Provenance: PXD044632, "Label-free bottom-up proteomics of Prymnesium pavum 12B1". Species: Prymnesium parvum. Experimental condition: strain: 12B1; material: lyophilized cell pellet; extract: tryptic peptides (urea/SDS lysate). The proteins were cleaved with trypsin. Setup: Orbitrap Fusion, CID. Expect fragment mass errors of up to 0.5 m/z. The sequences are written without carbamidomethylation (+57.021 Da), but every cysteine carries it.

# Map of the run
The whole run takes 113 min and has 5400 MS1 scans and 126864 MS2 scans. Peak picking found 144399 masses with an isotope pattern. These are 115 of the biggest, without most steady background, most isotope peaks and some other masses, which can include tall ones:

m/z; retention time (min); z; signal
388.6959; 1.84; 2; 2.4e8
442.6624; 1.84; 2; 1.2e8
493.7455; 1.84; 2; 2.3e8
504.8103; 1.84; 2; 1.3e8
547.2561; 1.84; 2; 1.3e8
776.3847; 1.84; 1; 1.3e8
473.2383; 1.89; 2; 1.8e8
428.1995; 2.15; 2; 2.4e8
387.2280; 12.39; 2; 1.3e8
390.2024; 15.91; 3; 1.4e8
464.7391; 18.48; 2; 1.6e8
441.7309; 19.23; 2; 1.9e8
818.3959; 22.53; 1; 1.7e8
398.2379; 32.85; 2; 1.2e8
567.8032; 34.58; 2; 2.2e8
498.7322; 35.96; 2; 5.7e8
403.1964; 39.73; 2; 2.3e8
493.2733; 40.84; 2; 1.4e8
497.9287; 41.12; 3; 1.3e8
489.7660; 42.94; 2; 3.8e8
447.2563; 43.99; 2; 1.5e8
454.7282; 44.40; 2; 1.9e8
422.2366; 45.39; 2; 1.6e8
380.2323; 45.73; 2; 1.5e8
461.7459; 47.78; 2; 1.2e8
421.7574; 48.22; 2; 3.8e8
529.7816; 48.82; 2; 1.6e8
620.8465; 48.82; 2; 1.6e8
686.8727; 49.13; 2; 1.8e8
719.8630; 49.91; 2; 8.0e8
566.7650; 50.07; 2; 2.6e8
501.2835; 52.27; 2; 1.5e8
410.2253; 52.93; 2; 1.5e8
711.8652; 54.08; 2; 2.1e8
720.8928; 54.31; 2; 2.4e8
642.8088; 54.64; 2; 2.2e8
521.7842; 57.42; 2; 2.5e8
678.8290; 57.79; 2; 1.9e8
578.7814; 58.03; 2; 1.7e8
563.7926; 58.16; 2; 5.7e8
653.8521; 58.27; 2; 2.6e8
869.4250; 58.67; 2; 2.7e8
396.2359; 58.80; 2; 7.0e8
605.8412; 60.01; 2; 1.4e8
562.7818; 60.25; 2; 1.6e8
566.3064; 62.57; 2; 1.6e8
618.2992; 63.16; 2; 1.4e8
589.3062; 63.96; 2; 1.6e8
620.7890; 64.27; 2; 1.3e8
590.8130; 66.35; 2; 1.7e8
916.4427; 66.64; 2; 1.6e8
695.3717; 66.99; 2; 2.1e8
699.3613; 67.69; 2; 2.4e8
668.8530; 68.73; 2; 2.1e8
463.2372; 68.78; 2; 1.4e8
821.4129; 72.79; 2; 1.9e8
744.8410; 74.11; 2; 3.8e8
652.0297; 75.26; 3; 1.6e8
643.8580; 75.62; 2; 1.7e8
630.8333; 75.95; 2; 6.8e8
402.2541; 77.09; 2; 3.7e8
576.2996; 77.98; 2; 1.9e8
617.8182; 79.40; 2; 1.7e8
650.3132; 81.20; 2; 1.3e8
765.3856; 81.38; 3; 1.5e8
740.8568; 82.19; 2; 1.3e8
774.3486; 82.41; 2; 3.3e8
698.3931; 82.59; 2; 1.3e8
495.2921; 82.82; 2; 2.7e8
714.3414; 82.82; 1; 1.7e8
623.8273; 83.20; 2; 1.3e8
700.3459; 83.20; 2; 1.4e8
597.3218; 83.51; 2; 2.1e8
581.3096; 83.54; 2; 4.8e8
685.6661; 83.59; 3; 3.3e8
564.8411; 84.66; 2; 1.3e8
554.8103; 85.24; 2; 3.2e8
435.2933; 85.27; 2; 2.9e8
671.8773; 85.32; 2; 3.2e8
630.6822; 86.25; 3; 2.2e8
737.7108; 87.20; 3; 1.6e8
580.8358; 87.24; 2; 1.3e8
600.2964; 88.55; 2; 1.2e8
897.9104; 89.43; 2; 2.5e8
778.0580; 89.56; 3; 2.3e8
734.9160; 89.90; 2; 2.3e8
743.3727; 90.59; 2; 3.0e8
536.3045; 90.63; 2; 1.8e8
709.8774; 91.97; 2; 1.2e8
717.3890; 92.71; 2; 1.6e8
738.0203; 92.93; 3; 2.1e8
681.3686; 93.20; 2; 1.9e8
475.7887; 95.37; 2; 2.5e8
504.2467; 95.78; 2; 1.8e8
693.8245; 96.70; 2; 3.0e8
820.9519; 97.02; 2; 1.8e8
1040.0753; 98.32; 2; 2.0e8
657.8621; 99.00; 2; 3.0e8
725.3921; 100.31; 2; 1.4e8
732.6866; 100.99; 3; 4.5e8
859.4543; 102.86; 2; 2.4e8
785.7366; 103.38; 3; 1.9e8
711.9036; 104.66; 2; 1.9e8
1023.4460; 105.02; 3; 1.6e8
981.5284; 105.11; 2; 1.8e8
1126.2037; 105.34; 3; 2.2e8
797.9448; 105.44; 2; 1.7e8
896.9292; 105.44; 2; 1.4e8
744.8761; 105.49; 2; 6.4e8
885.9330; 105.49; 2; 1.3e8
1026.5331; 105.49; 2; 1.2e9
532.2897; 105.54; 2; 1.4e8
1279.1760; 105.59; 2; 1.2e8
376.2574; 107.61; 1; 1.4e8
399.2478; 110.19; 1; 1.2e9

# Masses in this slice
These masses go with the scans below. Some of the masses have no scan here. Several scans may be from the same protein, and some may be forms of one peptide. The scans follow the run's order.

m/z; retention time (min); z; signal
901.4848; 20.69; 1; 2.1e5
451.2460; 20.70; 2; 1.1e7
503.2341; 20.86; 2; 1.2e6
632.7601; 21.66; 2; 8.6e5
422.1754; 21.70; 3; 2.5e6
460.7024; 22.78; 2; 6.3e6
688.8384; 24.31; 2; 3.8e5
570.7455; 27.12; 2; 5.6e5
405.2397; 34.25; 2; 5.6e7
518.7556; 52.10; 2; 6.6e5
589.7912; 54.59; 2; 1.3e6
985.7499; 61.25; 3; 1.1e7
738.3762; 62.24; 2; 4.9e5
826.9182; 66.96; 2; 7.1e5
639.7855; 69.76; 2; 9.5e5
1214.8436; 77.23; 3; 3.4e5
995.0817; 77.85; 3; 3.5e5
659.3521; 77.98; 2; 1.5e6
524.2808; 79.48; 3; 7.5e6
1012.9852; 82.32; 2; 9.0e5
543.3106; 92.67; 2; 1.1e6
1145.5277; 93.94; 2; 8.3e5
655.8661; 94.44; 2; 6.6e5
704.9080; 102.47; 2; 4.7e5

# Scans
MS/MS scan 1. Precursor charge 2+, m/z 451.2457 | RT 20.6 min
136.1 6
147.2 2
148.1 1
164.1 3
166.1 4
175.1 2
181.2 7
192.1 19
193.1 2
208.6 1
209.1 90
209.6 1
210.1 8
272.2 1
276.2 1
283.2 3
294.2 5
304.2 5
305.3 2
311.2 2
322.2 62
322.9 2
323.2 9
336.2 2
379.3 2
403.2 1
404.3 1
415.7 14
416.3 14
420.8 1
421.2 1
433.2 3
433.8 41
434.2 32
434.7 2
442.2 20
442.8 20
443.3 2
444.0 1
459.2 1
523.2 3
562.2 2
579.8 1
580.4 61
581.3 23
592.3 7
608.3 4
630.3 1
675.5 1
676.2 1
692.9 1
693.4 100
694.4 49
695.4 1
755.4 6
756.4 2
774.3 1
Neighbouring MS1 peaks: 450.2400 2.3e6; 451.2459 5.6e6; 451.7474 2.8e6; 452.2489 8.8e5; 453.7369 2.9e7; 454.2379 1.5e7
Match: AHLGTQFK [99%]
Protein: 40S ribosomal protein S23 (AB1Y20_021097, A0AB34JIM7)
Peaks accounted for: 147.2 [y1+] | 181.2 [a2+] | 192.1 [b2-NH3+] | 209.1 [b2+] | 304.2 [b3-H2O+] | 322.2 [b3+] | 415.7 [y7++] | 442.2 [p-H2O++] | 523.2 [y4+] | 580.4 [y5+] | 581.3 [y5+ M+1] | 608.3 [b6+] | 693.4 [y6+] | 694.4 [y6+ M+1] | 755.4 [b7+] | 756.4 [b7+ M+1]

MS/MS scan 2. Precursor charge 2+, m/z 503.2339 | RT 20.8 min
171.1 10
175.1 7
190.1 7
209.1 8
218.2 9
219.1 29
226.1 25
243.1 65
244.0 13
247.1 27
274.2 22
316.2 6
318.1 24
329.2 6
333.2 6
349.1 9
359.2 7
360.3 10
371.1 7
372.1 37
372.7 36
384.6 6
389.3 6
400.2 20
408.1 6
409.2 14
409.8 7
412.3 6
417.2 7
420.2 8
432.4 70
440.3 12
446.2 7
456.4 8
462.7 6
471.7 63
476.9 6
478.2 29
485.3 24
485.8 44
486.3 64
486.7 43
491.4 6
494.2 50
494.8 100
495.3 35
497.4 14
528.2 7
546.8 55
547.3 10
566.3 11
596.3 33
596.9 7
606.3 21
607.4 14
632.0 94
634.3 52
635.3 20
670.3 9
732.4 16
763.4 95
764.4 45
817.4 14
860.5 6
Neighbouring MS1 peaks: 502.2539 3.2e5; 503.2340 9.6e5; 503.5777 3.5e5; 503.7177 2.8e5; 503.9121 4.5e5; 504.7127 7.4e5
Match: NQEGVEMAK [99%]
Protein: NADP-dependent oxidoreductase domain-containing protein (AB1Y20_005318, A0AB34J3Y8)
Peaks accounted for: 218.2 [y2+] | 226.1 [b2-NH3+] | 243.1 [b2+] | 349.1 [y3+] | 372.1 [b3+] | 446.2 [y8++] | 478.2 [y4+] | 494.2 [p-H2O++] | 528.2 [b5+] | 634.3 [y6+] | 635.3 [y6+ M+1] | 763.4 [y7+] | 764.4 [y7+ M+1]

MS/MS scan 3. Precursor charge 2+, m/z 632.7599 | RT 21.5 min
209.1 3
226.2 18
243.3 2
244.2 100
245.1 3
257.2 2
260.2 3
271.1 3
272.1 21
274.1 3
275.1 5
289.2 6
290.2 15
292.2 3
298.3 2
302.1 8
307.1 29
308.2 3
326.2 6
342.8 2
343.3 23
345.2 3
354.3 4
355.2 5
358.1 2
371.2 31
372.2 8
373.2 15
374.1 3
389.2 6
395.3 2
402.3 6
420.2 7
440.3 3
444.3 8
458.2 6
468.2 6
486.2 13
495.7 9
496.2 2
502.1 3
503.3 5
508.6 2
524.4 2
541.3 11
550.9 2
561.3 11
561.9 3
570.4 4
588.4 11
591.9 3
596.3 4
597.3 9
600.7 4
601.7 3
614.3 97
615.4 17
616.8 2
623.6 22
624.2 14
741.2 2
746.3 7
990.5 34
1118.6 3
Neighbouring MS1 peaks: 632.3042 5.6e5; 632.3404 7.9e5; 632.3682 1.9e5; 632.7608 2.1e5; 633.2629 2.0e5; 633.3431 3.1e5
Match: CNPFGGTSHCK [99%]
Protein: 40S ribosomal protein S23 (AB1Y20_021097, A0AB34JIM7)
Peaks accounted for: 257.2 [b2-H2O+] | 275.1 [b2+] | 289.2 [y2-H2O+] | 290.2 [y2-NH3+] | 307.1 [y2+] | 354.3 [b3-H2O+] | 355.2 [b3-NH3+] | 444.3 [y3+] | 495.7 [y9++] | 502.1 [b4-NH3+] | 623.6 [p-H2O++] | 746.3 [y7+] | 990.5 [y9+] | 1118.6 [b10+]

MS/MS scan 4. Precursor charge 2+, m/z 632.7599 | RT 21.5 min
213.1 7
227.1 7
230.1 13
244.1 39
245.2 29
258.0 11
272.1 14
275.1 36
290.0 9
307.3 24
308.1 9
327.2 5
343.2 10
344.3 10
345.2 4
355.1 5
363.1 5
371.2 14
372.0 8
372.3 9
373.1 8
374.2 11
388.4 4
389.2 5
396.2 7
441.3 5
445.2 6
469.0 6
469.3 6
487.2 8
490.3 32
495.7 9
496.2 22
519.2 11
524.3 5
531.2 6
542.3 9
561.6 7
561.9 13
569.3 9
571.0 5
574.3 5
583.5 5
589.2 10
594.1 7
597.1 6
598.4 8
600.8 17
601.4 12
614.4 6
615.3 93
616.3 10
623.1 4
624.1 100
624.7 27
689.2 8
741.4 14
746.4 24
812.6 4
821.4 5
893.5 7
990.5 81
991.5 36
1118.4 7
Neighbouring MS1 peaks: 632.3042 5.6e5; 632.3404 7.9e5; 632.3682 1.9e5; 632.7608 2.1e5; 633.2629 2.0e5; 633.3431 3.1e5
The same precursor as scan 3 and at about the same time. The peaks in common include that scan's b2+, b10+, y2+, y7+, y9+ and y9++.
Match: CNPFGGTSHCK [99%]
Protein: 40S ribosomal protein S23 (AB1Y20_021097, A0AB34JIM7)
Peaks accounted for: 258.0 [b2-NH3+] | 275.1 [b2+] | 290.0 [y2-NH3+] | 307.3 [y2+] | 344.3 [a3+] | 355.1 [b3-NH3+] | 495.7 [y9++] | 519.2 [b4+] | 531.2 [y4+] | 614.4 [y5-H2O+] | 615.3 [b6-H2O+ or y5-NH3+] | 624.1 [p-H2O++] | 689.2 [y6+] | 746.4 [y7+] | 821.4 [b8+] | 893.5 [y8+] | 990.5 [y9+] | 991.5 [y9+ M+1] | 1118.4 [b10+]

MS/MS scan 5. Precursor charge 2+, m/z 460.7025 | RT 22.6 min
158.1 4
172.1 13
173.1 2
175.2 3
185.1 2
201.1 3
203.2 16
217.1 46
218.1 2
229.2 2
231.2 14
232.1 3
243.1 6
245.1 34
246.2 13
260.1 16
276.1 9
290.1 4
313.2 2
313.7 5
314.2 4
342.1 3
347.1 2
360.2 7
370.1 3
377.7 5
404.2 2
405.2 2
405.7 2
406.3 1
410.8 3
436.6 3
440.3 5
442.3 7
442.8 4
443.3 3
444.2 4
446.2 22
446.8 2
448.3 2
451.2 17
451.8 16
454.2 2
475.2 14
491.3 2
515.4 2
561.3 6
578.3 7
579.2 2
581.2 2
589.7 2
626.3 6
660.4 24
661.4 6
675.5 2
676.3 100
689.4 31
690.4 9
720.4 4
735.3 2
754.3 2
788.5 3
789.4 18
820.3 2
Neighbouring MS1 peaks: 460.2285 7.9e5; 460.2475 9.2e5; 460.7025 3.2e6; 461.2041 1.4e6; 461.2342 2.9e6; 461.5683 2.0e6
Match: MIDDPSDK [70%]; alternatively something unlisted [30%]
Protein: Calreticulin (AB1Y20_008697, A0AB34IS83), if the peptide is right
Peaks accounted for: 217.1 [a2+] | 245.1 [b2+] | 342.1 [b3-H2O+] | 360.2 [b3+] | 446.2 [y4+] | 451.8 [p-H2O++] | 475.2 [b4+] | 561.3 [y5+] | 676.3 [y6+] | 789.4 [y7+]

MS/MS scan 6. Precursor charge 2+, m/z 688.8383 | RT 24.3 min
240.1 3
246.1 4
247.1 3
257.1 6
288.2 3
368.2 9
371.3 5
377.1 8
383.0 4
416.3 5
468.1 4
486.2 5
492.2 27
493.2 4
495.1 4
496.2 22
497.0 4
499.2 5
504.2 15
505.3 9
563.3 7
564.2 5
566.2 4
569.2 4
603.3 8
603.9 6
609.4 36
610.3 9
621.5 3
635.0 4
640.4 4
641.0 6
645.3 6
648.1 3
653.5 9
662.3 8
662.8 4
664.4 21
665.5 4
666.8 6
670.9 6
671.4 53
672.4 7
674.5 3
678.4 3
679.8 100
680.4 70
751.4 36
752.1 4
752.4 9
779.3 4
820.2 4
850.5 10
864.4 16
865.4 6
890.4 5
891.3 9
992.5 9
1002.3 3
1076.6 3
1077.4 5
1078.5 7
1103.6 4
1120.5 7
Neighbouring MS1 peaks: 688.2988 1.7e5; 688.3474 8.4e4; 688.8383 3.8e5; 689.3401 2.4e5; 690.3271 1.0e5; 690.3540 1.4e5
Match: QQQQLSTADTTR [99%]
Protein: Uncharacterized protein (AB1Y20_022719, A0AB34JH48)
Peaks accounted for: 240.1 [b2-NH3+] | 257.1 [b2+] | 368.2 [b3-NH3+] | 377.1 [y3+] | 492.2 [y4+] | 493.2 [y4+ M+1] | 495.1 [b4-H2O+] | 496.2 [b4-NH3+] | 563.3 [y5+] | 609.4 [b5-NH3+] | 610.3 [b5-NH3+ M+1] | 664.4 [y6+] | 665.5 [y6+ M+1] | 679.8 [p-H2O++] | 751.4 [y7+] | 864.4 [y8+] | 865.4 [y8+ M+1] | 992.5 [y9+] | 1103.6 [y10-NH3+] | 1120.5 [y10+]

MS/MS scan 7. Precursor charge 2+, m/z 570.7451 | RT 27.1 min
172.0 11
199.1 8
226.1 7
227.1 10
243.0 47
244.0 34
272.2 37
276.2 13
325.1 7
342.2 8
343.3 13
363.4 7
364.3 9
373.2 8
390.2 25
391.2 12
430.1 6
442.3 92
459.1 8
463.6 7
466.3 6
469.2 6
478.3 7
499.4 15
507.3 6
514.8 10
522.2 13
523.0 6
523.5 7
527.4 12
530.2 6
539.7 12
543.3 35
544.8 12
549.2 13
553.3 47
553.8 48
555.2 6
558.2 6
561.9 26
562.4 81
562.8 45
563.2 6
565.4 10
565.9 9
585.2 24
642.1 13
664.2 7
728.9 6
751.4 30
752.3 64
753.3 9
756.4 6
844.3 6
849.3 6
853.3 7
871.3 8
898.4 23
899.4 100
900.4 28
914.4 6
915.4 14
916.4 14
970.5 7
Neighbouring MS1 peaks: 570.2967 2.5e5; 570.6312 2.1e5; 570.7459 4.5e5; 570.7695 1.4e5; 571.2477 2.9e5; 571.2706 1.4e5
Match: NGAFSDDASTR [99%]
Protein: TOG domain-containing protein (AB1Y20_001981, A0AB34J849)
Peaks accounted for: 172.0 [b2+] | 226.1 [b3-NH3+] | 243.0 [b3+] | 276.2 [y2+] | 373.2 [b4-NH3+] | 390.2 [b4+] | 549.2 [y5+] | 561.9 [p-H2O++] | 751.4 [y7+] | 898.4 [y8+]

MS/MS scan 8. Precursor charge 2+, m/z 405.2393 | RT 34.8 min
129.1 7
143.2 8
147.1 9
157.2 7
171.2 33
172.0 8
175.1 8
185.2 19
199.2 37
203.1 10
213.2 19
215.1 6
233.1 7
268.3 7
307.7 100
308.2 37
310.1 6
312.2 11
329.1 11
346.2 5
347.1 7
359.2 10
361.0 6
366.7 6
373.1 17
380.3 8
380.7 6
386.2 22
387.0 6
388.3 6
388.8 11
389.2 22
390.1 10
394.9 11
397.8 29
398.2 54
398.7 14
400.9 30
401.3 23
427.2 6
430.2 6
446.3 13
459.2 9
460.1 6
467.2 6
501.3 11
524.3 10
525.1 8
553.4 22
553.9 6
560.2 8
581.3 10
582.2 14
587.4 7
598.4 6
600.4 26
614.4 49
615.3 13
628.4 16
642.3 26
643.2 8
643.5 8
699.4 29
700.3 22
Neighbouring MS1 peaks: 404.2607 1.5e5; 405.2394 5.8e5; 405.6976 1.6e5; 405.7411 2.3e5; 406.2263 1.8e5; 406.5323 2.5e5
Match: unidentified

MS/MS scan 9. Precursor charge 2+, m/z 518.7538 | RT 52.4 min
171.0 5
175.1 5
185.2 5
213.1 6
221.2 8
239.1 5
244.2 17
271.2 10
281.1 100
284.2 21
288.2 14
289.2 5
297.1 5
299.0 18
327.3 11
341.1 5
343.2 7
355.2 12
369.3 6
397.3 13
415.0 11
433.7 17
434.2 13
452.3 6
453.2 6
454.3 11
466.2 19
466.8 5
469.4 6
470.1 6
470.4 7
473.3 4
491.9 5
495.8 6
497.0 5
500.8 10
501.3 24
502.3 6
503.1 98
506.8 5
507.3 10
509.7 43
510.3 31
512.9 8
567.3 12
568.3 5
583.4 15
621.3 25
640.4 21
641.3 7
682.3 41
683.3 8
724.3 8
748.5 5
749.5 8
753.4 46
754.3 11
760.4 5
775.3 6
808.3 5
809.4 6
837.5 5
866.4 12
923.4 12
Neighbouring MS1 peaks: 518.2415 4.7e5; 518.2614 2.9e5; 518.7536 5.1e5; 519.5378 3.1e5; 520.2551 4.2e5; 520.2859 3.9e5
Match: IGLADDNYR [99%]
Protein: TOG domain-containing protein (AB1Y20_001981, A0AB34J849)
Peaks accounted for: 171.0 [b2+] | 175.1 [y1+] | 284.2 [b3+] | 327.3 [a4+] | 355.2 [b4+] | 433.7 [y7++] | 470.4 [b5+] | 509.7 [p-H2O++] | 567.3 [y4+] | 568.3 [y4+ M+1] | 682.3 [y5+] | 683.3 [y5+ M+1] | 753.4 [y6+] | 754.3 [y6+ M+1] | 866.4 [y7+] | 923.4 [y8+]

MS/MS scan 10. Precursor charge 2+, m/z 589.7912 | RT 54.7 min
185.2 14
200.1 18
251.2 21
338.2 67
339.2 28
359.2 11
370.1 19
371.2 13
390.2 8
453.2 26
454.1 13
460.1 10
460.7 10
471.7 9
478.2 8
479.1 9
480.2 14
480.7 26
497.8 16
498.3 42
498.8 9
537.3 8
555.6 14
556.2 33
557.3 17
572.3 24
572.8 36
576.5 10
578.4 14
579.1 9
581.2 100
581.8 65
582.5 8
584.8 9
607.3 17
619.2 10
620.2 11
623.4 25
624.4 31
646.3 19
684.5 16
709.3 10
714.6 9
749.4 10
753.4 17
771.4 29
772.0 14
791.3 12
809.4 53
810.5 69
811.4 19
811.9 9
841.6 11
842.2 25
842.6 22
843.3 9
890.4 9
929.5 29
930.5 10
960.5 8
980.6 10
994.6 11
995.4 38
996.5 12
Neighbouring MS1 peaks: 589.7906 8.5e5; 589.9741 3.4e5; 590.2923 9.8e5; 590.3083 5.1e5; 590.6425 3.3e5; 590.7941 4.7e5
Match: ALGQGEGLDYR [99%]
Protein: Cytochrome b5 heme-binding domain-containing protein (AB1Y20_023437, A0AB34JDZ4)
Peaks accounted for: 185.2 [b2+] | 338.2 [y2+] | 370.1 [b4+] | 453.2 [y3+] | 497.8 [y9++] | 556.2 [b6+] | 581.2 [p-H2O++] | 581.8 [p-NH3++] | 623.4 [y5+] | 709.3 [b8-NH3+] | 809.4 [y7+] | 841.6 [b9+] | 994.6 [y9+]

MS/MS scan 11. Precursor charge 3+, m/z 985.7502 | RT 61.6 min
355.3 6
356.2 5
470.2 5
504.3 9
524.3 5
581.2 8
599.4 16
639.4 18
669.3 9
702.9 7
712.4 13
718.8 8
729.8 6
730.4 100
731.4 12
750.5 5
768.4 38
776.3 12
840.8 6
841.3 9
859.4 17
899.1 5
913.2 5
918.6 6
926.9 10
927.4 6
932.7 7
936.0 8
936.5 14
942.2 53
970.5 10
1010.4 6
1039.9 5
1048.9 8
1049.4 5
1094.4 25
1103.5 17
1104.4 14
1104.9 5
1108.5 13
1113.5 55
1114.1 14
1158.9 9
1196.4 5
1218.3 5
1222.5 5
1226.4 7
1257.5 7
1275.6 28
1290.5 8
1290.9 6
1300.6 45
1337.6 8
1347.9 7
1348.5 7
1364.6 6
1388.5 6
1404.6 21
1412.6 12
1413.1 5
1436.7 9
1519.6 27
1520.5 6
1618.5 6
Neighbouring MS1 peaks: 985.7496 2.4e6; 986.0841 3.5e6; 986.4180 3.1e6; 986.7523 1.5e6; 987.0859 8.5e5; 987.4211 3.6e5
Match: LNKPADEPAGDNDVDEGDDEEPEKDEL [99%]
Protein: Calreticulin (AB1Y20_008697, A0AB34IS83)
Peaks accounted for: 504.3 [y4+] | 524.3 [b5+] | 639.4 [b6+] | 669.3 [b13++] | 702.9 [y12++] | 712.4 [y6-H2O+] | 718.8 [b14++] | 730.4 [y6+] | 731.4 [y6+ M+1] | 768.4 [b7+] | 776.3 [b15++] | 840.8 [b16++] | 859.4 [y7+] | 926.9 [b18++] | 936.5 [b9+] | 942.2 [b26+++] | 970.5 [y8-H2O+] | 1010.4 [y18++] | 1039.9 [b20-H2O++] | 1048.9 [b20++] | 1094.4 [y20++] | 1103.5 [y9+] | 1104.4 [y9+ M+1] | 1108.5 [b11+] | 1113.5 [b21++] | 1158.9 [y21++] | 1222.5 [b12+] | 1257.5 [y11-H2O+] | 1275.6 [y11+] | 1290.5 [b24++] | 1300.6 [y24++] | 1337.6 [b13+] | 1364.6 [y25++] | 1404.6 [y12+] | 1412.6 [b26++ or y26-H2O++] | 1436.7 [b14+] | 1519.6 [y13+] | 1520.5 [y13+ M+1]

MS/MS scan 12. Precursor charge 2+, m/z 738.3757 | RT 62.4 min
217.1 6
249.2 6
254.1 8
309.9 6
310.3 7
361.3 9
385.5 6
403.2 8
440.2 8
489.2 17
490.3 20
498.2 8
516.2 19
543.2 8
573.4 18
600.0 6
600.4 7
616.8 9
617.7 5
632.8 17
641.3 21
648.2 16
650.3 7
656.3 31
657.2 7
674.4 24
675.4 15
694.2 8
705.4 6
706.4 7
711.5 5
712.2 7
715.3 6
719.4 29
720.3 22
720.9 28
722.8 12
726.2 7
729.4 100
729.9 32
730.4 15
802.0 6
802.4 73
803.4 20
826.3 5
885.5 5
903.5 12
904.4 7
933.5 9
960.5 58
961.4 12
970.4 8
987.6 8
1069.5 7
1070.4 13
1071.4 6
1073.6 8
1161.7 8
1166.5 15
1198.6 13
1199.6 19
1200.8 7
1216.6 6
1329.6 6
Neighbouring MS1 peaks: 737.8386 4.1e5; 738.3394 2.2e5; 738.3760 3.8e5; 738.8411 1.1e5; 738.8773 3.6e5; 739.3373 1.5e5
Match: LMSALGTPSESVQR [99%]
Protein: TOG domain-containing protein (AB1Y20_001981, A0AB34J849)
Peaks accounted for: 217.1 [a2+] | 403.2 [b4+] | 489.2 [y4+] | 498.2 [b5-H2O+] | 516.2 [b5+] | 573.4 [b6+] | 600.4 [y5-H2O+] | 616.8 [y12++] | 656.3 [b7-H2O+] | 657.2 [b7-H2O+ M+1] | 674.4 [b7+] | 705.4 [y6+] | 729.4 [p-H2O++] | 802.4 [y7+] | 803.4 [y7+ M+1] | 885.5 [y8-H2O+] | 903.5 [y8+] | 904.4 [y8+ M+1] | 960.5 [y9+] | 961.4 [y9+ M+1] | 970.4 [b10-NH3+] | 987.6 [b10+] | 1073.6 [y10+]

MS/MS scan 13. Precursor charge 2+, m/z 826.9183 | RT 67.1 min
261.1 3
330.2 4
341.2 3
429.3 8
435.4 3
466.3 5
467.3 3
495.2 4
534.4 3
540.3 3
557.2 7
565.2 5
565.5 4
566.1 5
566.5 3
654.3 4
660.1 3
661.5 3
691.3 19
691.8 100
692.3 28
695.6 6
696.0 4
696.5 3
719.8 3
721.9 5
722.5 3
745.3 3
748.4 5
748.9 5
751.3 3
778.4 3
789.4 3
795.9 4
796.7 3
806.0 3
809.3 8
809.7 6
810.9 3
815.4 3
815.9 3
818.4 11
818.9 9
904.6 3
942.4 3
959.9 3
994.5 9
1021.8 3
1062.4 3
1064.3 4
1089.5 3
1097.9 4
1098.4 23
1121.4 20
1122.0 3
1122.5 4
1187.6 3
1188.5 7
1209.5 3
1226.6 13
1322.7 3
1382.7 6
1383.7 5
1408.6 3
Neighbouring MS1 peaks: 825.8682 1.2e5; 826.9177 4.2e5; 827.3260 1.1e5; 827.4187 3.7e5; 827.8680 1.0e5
Match: SAIPYQSNQVVYGAR [90%]
Protein: Enhancer of polycomb-like protein (AB1Y20_014207, A0AB34IF31)
Peaks accounted for: 341.2 [a4+] | 466.3 [y4+] | 565.2 [y5+] | 691.8 [y12++] | 818.9 [p-NH3++] | 1121.4 [y10+] | 1187.6 [b11+]

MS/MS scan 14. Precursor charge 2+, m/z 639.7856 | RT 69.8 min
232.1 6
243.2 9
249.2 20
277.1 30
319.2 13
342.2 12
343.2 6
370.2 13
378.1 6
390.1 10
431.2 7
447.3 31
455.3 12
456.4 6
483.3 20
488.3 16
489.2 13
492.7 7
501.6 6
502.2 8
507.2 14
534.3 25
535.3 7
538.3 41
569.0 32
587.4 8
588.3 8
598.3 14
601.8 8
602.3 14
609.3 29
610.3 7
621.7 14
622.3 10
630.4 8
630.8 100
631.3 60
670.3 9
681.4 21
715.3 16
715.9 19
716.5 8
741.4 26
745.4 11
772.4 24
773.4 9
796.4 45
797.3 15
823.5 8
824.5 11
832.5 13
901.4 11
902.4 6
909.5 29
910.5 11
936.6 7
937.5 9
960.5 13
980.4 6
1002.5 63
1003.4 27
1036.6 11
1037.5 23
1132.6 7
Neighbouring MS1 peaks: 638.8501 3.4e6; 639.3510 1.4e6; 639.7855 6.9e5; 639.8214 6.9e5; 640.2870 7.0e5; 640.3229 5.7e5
Match: FETEYAPMYK [99%]
Protein: NADP-dependent oxidoreductase domain-containing protein (AB1Y20_005318, A0AB34J3Y8)
Peaks accounted for: 249.2 [a2+] | 277.1 [b2+] | 378.1 [b3+] | 492.7 [y8-H2O++] | 501.6 [y8++] | 507.2 [b4+] | 538.3 [y4+] | 609.3 [y5+] | 610.3 [y5+ M+1] | 630.8 [p-H2O++] | 670.3 [b5+] | 741.4 [b6+] | 772.4 [y6+] | 773.4 [y6+ M+1] | 901.4 [y7+] | 902.4 [y7+ M+1] | 1002.5 [y8+] | 1003.4 [y8+ M+1] | 1132.6 [b9+]

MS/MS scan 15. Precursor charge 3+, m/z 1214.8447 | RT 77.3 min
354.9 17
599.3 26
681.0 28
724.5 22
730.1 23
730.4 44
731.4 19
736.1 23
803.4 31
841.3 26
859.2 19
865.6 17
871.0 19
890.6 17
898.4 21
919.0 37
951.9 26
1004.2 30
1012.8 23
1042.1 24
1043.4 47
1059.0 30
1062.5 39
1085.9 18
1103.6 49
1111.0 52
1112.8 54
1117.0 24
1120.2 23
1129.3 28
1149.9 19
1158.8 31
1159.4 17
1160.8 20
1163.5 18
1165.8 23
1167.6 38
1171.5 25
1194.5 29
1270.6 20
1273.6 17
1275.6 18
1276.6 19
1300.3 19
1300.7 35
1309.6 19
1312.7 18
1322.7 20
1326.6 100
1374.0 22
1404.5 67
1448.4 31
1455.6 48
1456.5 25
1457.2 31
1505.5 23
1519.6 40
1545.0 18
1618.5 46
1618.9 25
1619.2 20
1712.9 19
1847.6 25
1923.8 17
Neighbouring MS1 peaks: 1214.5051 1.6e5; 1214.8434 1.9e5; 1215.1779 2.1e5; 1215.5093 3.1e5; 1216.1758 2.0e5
Against scan 11, this peptide measures about 687.28 Da heavier. The peaks in common include that scan's y6+, y7+, y9+, y11+, y12+, y13+, y21++ and y24++. Moved by the same mass, divided by the ion's charge: that scan's b6+ to 1326.6 (b11+ here), b7+ to 1455.6 (b12+ here), b13++ to 1012.8 (b18++ here), b14++ to 1062.5 (b19++ here), b15++ to 1120.2 (b20++ here).
Match: EEWDKLNKPADEPAGDNDVDEGDDEEPEKDEL [90%]
Protein: Calreticulin (AB1Y20_008697, A0AB34IS83)
Peaks accounted for: 599.3 [b16+++] | 730.4 [y6+] | 731.4 [y6+ M+1] | 841.3 [y7-H2O+ or b15++] | 859.2 [y7+] | 898.4 [b16++ or b7-NH3+] | 1004.2 [b27+++ or b18-H2O++] | 1012.8 [b18++] | 1043.4 [b8+] | 1062.5 [b19++] | 1103.6 [y9+] | 1111.0 [b20-H2O++] | 1120.2 [b20++] | 1149.9 [y21-H2O++] | 1158.8 [y21++] | 1194.5 [b10-NH3+] | 1270.6 [b23++] | 1275.6 [y11+] | 1300.7 [y24++] | 1309.6 [b11-NH3+] | 1326.6 [b11+] | 1404.5 [y12+] | 1455.6 [b12+] | 1456.5 [b12+ M+1] | 1457.2 [b26++] | 1505.5 [b27++] | 1519.6 [y13+] | 1618.5 [y14+] | 1847.6 [y16+]

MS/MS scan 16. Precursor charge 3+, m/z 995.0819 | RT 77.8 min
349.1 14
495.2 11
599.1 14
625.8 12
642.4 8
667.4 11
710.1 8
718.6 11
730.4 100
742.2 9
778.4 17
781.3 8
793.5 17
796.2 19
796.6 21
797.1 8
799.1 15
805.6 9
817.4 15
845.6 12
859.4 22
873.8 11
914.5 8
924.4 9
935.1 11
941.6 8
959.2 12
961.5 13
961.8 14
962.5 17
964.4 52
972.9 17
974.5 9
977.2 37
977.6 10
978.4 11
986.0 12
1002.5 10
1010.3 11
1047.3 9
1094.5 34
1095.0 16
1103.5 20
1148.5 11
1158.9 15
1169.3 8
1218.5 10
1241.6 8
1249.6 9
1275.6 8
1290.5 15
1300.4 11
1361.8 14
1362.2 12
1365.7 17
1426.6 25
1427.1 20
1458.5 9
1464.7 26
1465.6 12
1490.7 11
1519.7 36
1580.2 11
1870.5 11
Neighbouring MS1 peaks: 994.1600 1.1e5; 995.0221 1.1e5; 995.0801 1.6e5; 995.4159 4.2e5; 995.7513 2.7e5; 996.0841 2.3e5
Compared with scan 11, this peptide measures about 28.00 Da heavier. Recurring here: scan 11's y6+, y7+, y9+, y11+, y13+, y20++, y21++ and y24++. Shifted by that mass: that scan's b6+ to 667.4, b7+ to 796.6, b9+ to 964.4, b13+ to 1365.7, b14+ to 1464.7.
Match: [Formyl]-LNKPADEPAGDNDVDEGDDEEPEKDEL [80%]; alternatively something unlisted [20%]
Protein: Calreticulin (AB1Y20_008697, A0AB34IS83), if the peptide is right
Peaks accounted for: 625.8 [b12++] | 667.4 [b6+] | 730.4 [y6+] | 778.4 [b7-H2O+] | 796.6 [b7+] | 859.4 [y7+] | 924.4 [y16++] | 964.4 [b9+] | 972.9 [y17-H2O++] | 1094.5 [y20++] | 1103.5 [y9+] | 1158.9 [y21++] | 1218.5 [y10+] | 1275.6 [y11+] | 1300.4 [y24++] | 1362.2 [b25++] | 1365.7 [b13+] | 1426.6 [b26++] | 1464.7 [b14+] | 1465.6 [b14+ M+1] | 1519.7 [y13+]

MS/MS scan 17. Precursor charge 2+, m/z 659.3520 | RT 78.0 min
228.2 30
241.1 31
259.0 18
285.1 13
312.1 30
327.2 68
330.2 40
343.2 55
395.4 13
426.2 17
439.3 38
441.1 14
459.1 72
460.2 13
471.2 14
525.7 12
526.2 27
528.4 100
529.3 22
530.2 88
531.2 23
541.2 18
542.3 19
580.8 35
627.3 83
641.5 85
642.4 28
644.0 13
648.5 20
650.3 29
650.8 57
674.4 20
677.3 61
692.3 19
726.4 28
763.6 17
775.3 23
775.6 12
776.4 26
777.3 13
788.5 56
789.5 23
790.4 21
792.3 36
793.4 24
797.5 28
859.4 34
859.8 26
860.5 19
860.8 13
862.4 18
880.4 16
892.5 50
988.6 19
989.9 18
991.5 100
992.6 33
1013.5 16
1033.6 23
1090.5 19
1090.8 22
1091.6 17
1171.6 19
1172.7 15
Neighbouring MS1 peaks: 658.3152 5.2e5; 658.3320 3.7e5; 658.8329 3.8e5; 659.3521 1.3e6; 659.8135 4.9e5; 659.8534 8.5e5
Match: NLVVEPLNEYK [85%]; alternatively something unlisted [15%]
Protein: Uncharacterized protein (AB1Y20_022632, A0AB34JJD8)
Peaks accounted for: 228.2 [b2+] | 327.2 [b3+] | 426.2 [b4+] | 439.3 [y3+] | 650.3 [p-H2O++] | 763.6 [y6+] | 862.4 [b8-NH3+] | 892.5 [y7+] | 991.5 [y8+] | 992.6 [y8+ M+1] | 1090.5 [y9+] | 1171.6 [b10+] | 1172.7 [b10+ M+1]

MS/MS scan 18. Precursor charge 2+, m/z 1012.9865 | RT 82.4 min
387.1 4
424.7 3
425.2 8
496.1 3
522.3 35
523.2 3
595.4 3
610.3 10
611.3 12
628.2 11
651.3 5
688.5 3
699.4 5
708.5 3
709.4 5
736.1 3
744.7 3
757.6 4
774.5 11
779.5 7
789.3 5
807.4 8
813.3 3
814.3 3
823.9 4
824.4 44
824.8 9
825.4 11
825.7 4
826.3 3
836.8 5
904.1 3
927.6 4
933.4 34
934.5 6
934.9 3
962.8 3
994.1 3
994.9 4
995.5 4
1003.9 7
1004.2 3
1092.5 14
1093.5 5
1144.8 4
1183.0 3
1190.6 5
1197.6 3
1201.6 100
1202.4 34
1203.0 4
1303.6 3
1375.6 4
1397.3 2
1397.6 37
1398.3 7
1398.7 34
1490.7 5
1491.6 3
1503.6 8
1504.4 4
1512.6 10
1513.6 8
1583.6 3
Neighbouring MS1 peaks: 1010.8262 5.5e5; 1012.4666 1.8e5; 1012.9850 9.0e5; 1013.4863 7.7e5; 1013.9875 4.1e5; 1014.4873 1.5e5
Match: QLAEADPVPGNPNAEPMFK [99%]
Protein: Cytochrome b5 heme-binding domain-containing protein (AB1Y20_023437, A0AB34JDZ4)
Peaks accounted for: 425.2 [y3+] | 496.1 [b5-NH3+] | 522.3 [y4+] | 523.2 [y4+ M+1] | 610.3 [b6-H2O+] | 611.3 [b6-NH3+] | 628.2 [b6+] | 651.3 [y5+] | 699.4 [y13++] | 807.4 [b8-NH3+] | 824.4 [b8+] | 933.4 [y8+] | 934.5 [y8+ M+1] | 1092.5 [b11+] | 1093.5 [b11+ M+1] | 1201.6 [y11+] | 1202.4 [y11+ M+1] | 1303.6 [b13+] | 1397.6 [y13+] | 1503.6 [b15+] | 1504.4 [b15+ M+1] | 1512.6 [y14+] | 1513.6 [y14+ M+1]

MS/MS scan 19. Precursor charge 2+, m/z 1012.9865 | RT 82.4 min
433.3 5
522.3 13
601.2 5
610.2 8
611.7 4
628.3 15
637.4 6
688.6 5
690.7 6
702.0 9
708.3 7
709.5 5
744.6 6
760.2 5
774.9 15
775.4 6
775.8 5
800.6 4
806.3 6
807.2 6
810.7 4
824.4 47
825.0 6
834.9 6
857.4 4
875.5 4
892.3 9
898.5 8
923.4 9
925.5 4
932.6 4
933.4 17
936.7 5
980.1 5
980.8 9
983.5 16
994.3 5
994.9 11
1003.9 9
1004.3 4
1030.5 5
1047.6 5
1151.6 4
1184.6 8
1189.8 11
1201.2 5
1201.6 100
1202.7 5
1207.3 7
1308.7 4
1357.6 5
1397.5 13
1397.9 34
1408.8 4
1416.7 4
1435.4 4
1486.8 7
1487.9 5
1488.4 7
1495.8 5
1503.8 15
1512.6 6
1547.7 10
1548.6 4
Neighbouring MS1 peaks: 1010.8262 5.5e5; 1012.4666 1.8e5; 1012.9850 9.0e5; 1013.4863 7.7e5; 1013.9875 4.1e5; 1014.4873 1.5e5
The same precursor as scan 18 and at about the same time. Shared peaks include that scan's b6+, b8+, b15+, y4+, y8+, y11+, y13+ and y14+.
Match: QLAEADPVPGNPNAEPMFK [90%]
Protein: Cytochrome b5 heme-binding domain-containing protein (AB1Y20_023437, A0AB34JDZ4)
Peaks accounted for: 522.3 [y4+] | 628.3 [b6+] | 708.3 [b7-NH3+] | 806.3 [b8-H2O+] | 824.4 [b8+] | 892.3 [y17++] | 933.4 [y8+] | 1003.9 [p-H2O++] | 1030.5 [y9-NH3+] | 1047.6 [y9+] | 1184.6 [y11-NH3+] | 1189.8 [b12+] | 1201.6 [y11+] | 1202.7 [y11+ M+1] | 1357.6 [b14-NH3+] | 1397.9 [y13+] | 1486.8 [b15-NH3+] | 1487.9 [b15-NH3+ M+1] | 1495.8 [y14-NH3+] | 1503.8 [b15+] | 1512.6 [y14+]

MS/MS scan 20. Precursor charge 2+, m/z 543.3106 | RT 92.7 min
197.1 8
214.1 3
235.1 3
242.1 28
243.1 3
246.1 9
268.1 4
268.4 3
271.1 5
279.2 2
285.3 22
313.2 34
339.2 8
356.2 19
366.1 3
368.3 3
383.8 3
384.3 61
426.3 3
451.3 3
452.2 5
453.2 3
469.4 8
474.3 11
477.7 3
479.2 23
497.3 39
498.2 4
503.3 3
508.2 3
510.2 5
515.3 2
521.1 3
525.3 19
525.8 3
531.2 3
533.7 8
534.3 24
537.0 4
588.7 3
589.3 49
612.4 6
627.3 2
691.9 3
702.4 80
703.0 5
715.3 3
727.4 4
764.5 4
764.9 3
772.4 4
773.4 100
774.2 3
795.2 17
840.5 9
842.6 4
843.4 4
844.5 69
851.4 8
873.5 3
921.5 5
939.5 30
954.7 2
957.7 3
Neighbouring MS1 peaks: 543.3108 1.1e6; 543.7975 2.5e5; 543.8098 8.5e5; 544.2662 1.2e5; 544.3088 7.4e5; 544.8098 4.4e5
Match: AGLAALDDLVK [99%]
Protein: TOG domain-containing protein (AB1Y20_001981, A0AB34J849)
Peaks accounted for: 214.1 [a3+] | 242.1 [b3+] | 246.1 [y2+] | 285.3 [a4+] | 313.2 [b4+] | 356.2 [a5+] | 384.3 [b5+] | 469.4 [a6+] | 474.3 [y4+] | 479.2 [b6-H2O+ or y9++] | 497.3 [b6+] | 498.2 [b6+ M+1] | 534.3 [p-H2O++] | 589.3 [y5+] | 612.4 [b7+] | 702.4 [y6+] | 727.4 [b8+] | 773.4 [y7+] | 840.5 [b9+] | 844.5 [y8+] | 921.5 [b10-H2O+] | 939.5 [b10+]

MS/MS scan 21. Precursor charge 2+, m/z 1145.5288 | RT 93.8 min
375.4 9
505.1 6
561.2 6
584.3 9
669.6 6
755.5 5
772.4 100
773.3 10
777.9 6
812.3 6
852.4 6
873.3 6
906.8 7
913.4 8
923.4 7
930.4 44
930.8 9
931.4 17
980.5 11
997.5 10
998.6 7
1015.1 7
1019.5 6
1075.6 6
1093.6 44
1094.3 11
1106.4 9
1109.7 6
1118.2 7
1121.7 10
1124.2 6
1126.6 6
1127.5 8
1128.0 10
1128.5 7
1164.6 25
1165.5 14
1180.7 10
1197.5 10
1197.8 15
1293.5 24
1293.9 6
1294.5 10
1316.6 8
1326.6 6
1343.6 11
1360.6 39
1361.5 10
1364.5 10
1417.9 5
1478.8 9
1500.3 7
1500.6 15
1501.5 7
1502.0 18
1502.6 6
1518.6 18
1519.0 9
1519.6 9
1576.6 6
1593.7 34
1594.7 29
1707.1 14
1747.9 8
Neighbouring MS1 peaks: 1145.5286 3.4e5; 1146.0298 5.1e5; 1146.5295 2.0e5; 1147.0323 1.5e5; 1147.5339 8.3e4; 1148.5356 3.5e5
Match: DAGINLIDNAEAYGTPNGEAER [99%]
Protein: NADP-dependent oxidoreductase domain-containing protein (AB1Y20_005318, A0AB34J3Y8)
Peaks accounted for: 375.4 [y3+] | 561.2 [y5+] | 584.3 [b6+] | 669.6 [a7+] | 755.5 [y7-NH3+] | 772.4 [y7+] | 773.3 [y7+ M+1] | 812.3 [b8+] | 873.3 [y8+] | 913.4 [y9-NH3+] | 930.4 [y9+] | 980.5 [b10-NH3+] | 997.5 [b10+] | 998.6 [b10+ M+1] | 1015.1 [y19-H2O++] | 1075.6 [y10-H2O+] | 1093.6 [y10+] | 1109.7 [b11-NH3+] | 1126.6 [b11+] | 1164.6 [y11+] | 1165.5 [y11+ M+1] | 1180.7 [b12-NH3+] | 1197.8 [b12+] | 1293.5 [y12+] | 1343.6 [b13-NH3+] | 1360.6 [b13+] | 1361.5 [b13+ M+1] | 1364.5 [y13+] | 1478.8 [y14+] | 1500.6 [b15-H2O+] | 1501.5 [b15-H2O+ M+1] | 1518.6 [b15+] | 1576.6 [y15-NH3+] | 1593.7 [y15+] | 1594.7 [y15+ M+1]

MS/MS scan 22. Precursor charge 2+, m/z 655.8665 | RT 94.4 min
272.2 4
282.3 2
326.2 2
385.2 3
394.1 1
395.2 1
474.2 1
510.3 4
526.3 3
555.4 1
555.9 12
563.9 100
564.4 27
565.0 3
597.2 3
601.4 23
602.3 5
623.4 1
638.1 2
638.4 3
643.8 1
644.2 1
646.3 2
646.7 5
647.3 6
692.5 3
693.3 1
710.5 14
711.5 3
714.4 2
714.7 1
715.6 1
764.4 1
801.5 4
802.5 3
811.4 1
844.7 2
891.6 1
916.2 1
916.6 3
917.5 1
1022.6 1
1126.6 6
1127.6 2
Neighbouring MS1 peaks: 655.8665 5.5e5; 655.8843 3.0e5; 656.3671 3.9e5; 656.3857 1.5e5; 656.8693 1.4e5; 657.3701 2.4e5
Match: ALPLDSLPESLR [99%]
Protein: TOG domain-containing protein (AB1Y20_001981, A0AB34J849)
Peaks accounted for: 510.3 [b5+] | 563.9 [y10++] | 597.2 [b6+] | 601.4 [y5+] | 602.3 [y5+ M+1] | 692.5 [b7-H2O+] | 710.5 [b7+] | 711.5 [b7+ M+1] | 801.5 [y7+] | 802.5 [y7+ M+1] | 916.6 [y8+] | 917.5 [y8+ M+1] | 1126.6 [y10+] | 1127.6 [y10+ M+1]

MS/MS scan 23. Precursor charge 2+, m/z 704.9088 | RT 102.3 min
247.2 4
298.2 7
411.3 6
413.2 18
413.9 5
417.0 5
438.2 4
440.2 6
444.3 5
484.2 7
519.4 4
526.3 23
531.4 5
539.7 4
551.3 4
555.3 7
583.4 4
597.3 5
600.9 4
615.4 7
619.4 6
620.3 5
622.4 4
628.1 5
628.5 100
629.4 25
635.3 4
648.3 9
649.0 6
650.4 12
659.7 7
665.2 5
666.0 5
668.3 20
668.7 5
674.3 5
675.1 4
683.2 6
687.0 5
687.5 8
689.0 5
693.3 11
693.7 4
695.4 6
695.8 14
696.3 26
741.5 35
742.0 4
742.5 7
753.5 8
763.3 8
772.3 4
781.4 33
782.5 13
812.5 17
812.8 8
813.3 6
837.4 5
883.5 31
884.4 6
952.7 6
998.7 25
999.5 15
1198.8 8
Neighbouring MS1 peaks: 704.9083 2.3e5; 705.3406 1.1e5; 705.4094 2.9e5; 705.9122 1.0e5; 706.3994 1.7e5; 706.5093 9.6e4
Match: LPSLDAALPAALTR [99%]
Protein: TOG domain-containing protein (AB1Y20_001981, A0AB34J849)
Peaks accounted for: 298.2 [b3+] | 411.3 [b4+] | 526.3 [b5+] | 531.4 [y5+] | 597.3 [b6+] | 628.5 [y6+] | 629.4 [y6+ M+1] | 648.3 [y13++] | 650.4 [b7-H2O+] | 668.3 [b7+] | 695.8 [p-H2O++] | 741.5 [y7+] | 753.5 [a8+] | 781.4 [b8+] | 782.5 [b8+ M+1] | 812.5 [y8+] | 883.5 [y9+] | 884.4 [y9+ M+1] | 998.7 [y10+] | 1198.8 [y12+]

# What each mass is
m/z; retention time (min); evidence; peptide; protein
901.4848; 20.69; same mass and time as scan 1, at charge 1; AHLGTQFK; 40S ribosomal protein S23 (A0AB34JIM7)
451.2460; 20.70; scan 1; AHLGTQFK; 40S ribosomal protein S23 (A0AB34JIM7)
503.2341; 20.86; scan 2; NQEGVEMAK; NADP-dependent oxidoreductase domain-containing protein (A0AB34J3Y8)
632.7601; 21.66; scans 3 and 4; CNPFGGTSHCK; 40S ribosomal protein S23 (A0AB34JIM7)
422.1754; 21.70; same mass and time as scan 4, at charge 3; CNPFGGTSHCK; 40S ribosomal protein S23 (A0AB34JIM7)
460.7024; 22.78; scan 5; MIDDPSDK (uncertain); Calreticulin (A0AB34IS83), if the peptide is right
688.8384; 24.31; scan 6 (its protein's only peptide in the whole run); QQQQLSTADTTR; Uncharacterized protein (A0AB34JH48) (rests on one peptide)
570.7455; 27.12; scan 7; NGAFSDDASTR; TOG domain-containing protein (A0AB34J849)
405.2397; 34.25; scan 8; not assigned; -
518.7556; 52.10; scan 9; IGLADDNYR; TOG domain-containing protein (A0AB34J849)
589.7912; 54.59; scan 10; ALGQGEGLDYR; Cytochrome b5 heme-binding domain-containing protein (A0AB34JDZ4)
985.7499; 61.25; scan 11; LNKPADEPAGDNDVDEGDDEEPEKDEL; Calreticulin (A0AB34IS83)
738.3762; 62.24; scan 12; LMSALGTPSESVQR; TOG domain-containing protein (A0AB34J849)
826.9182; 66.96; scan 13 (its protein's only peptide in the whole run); SAIPYQSNQVVYGAR; Enhancer of polycomb-like protein (A0AB34IF31) (rests on one peptide)
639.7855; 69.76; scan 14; FETEYAPMYK; NADP-dependent oxidoreductase domain-containing protein (A0AB34J3Y8)
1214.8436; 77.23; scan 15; EEWDKLNKPADEPAGDNDVDEGDDEEPEKDEL; Calreticulin (A0AB34IS83)
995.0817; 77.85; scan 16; [Formyl]-LNKPADEPAGDNDVDEGDDEEPEKDEL (uncertain); Calreticulin (A0AB34IS83), if the peptide is right
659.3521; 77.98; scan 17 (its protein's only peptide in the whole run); NLVVEPLNEYK; Uncharacterized protein (A0AB34JJD8) (rests on one peptide)
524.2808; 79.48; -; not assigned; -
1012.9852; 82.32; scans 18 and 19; QLAEADPVPGNPNAEPMFK; Cytochrome b5 heme-binding domain-containing protein (A0AB34JDZ4)
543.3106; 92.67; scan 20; AGLAALDDLVK; TOG domain-containing protein (A0AB34J849)
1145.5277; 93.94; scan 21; DAGINLIDNAEAYGTPNGEAER; NADP-dependent oxidoreductase domain-containing protein (A0AB34J3Y8)
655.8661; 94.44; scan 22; ALPLDSLPESLR; TOG domain-containing protein (A0AB34J849)
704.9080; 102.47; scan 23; LPSLDAALPAALTR; TOG domain-containing protein (A0AB34J849)

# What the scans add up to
- Scans 1, 3 and 4: 2 peptides of 40S ribosomal protein S23 (AB1Y20_021097, A0AB34JIM7). These scans cover residues 66-84 of its 179 residues.
- Scans 2, 14 and 21: 3 peptides of NADP-dependent oxidoreductase domain-containing protein (AB1Y20_005318, A0AB34J3Y8). These scans cover residues 71-79, 87-108 and 242-251 of its 396 residues.
- Scans 7, 9, 12, 20, 22 and 23: 6 peptides of TOG domain-containing protein (AB1Y20_001981, A0AB34J849). These scans cover residues 74-87, 592-603, 721-731, 1326-1339, 1809-1817 and 2205-2215 of its 2696 residues.
- Scans 10, 18 and 19: 2 peptides of Cytochrome b5 heme-binding domain-containing protein (AB1Y20_023437, A0AB34JDZ4). These scans cover residues 525-535 and 552-570 of its 572 residues.
- Scans 11 and 15: 2 peptides of Calreticulin (AB1Y20_008697, A0AB34IS83). These scans cover residues 360-391 of its 391 residues. Scans 5 and 16 may belong here too.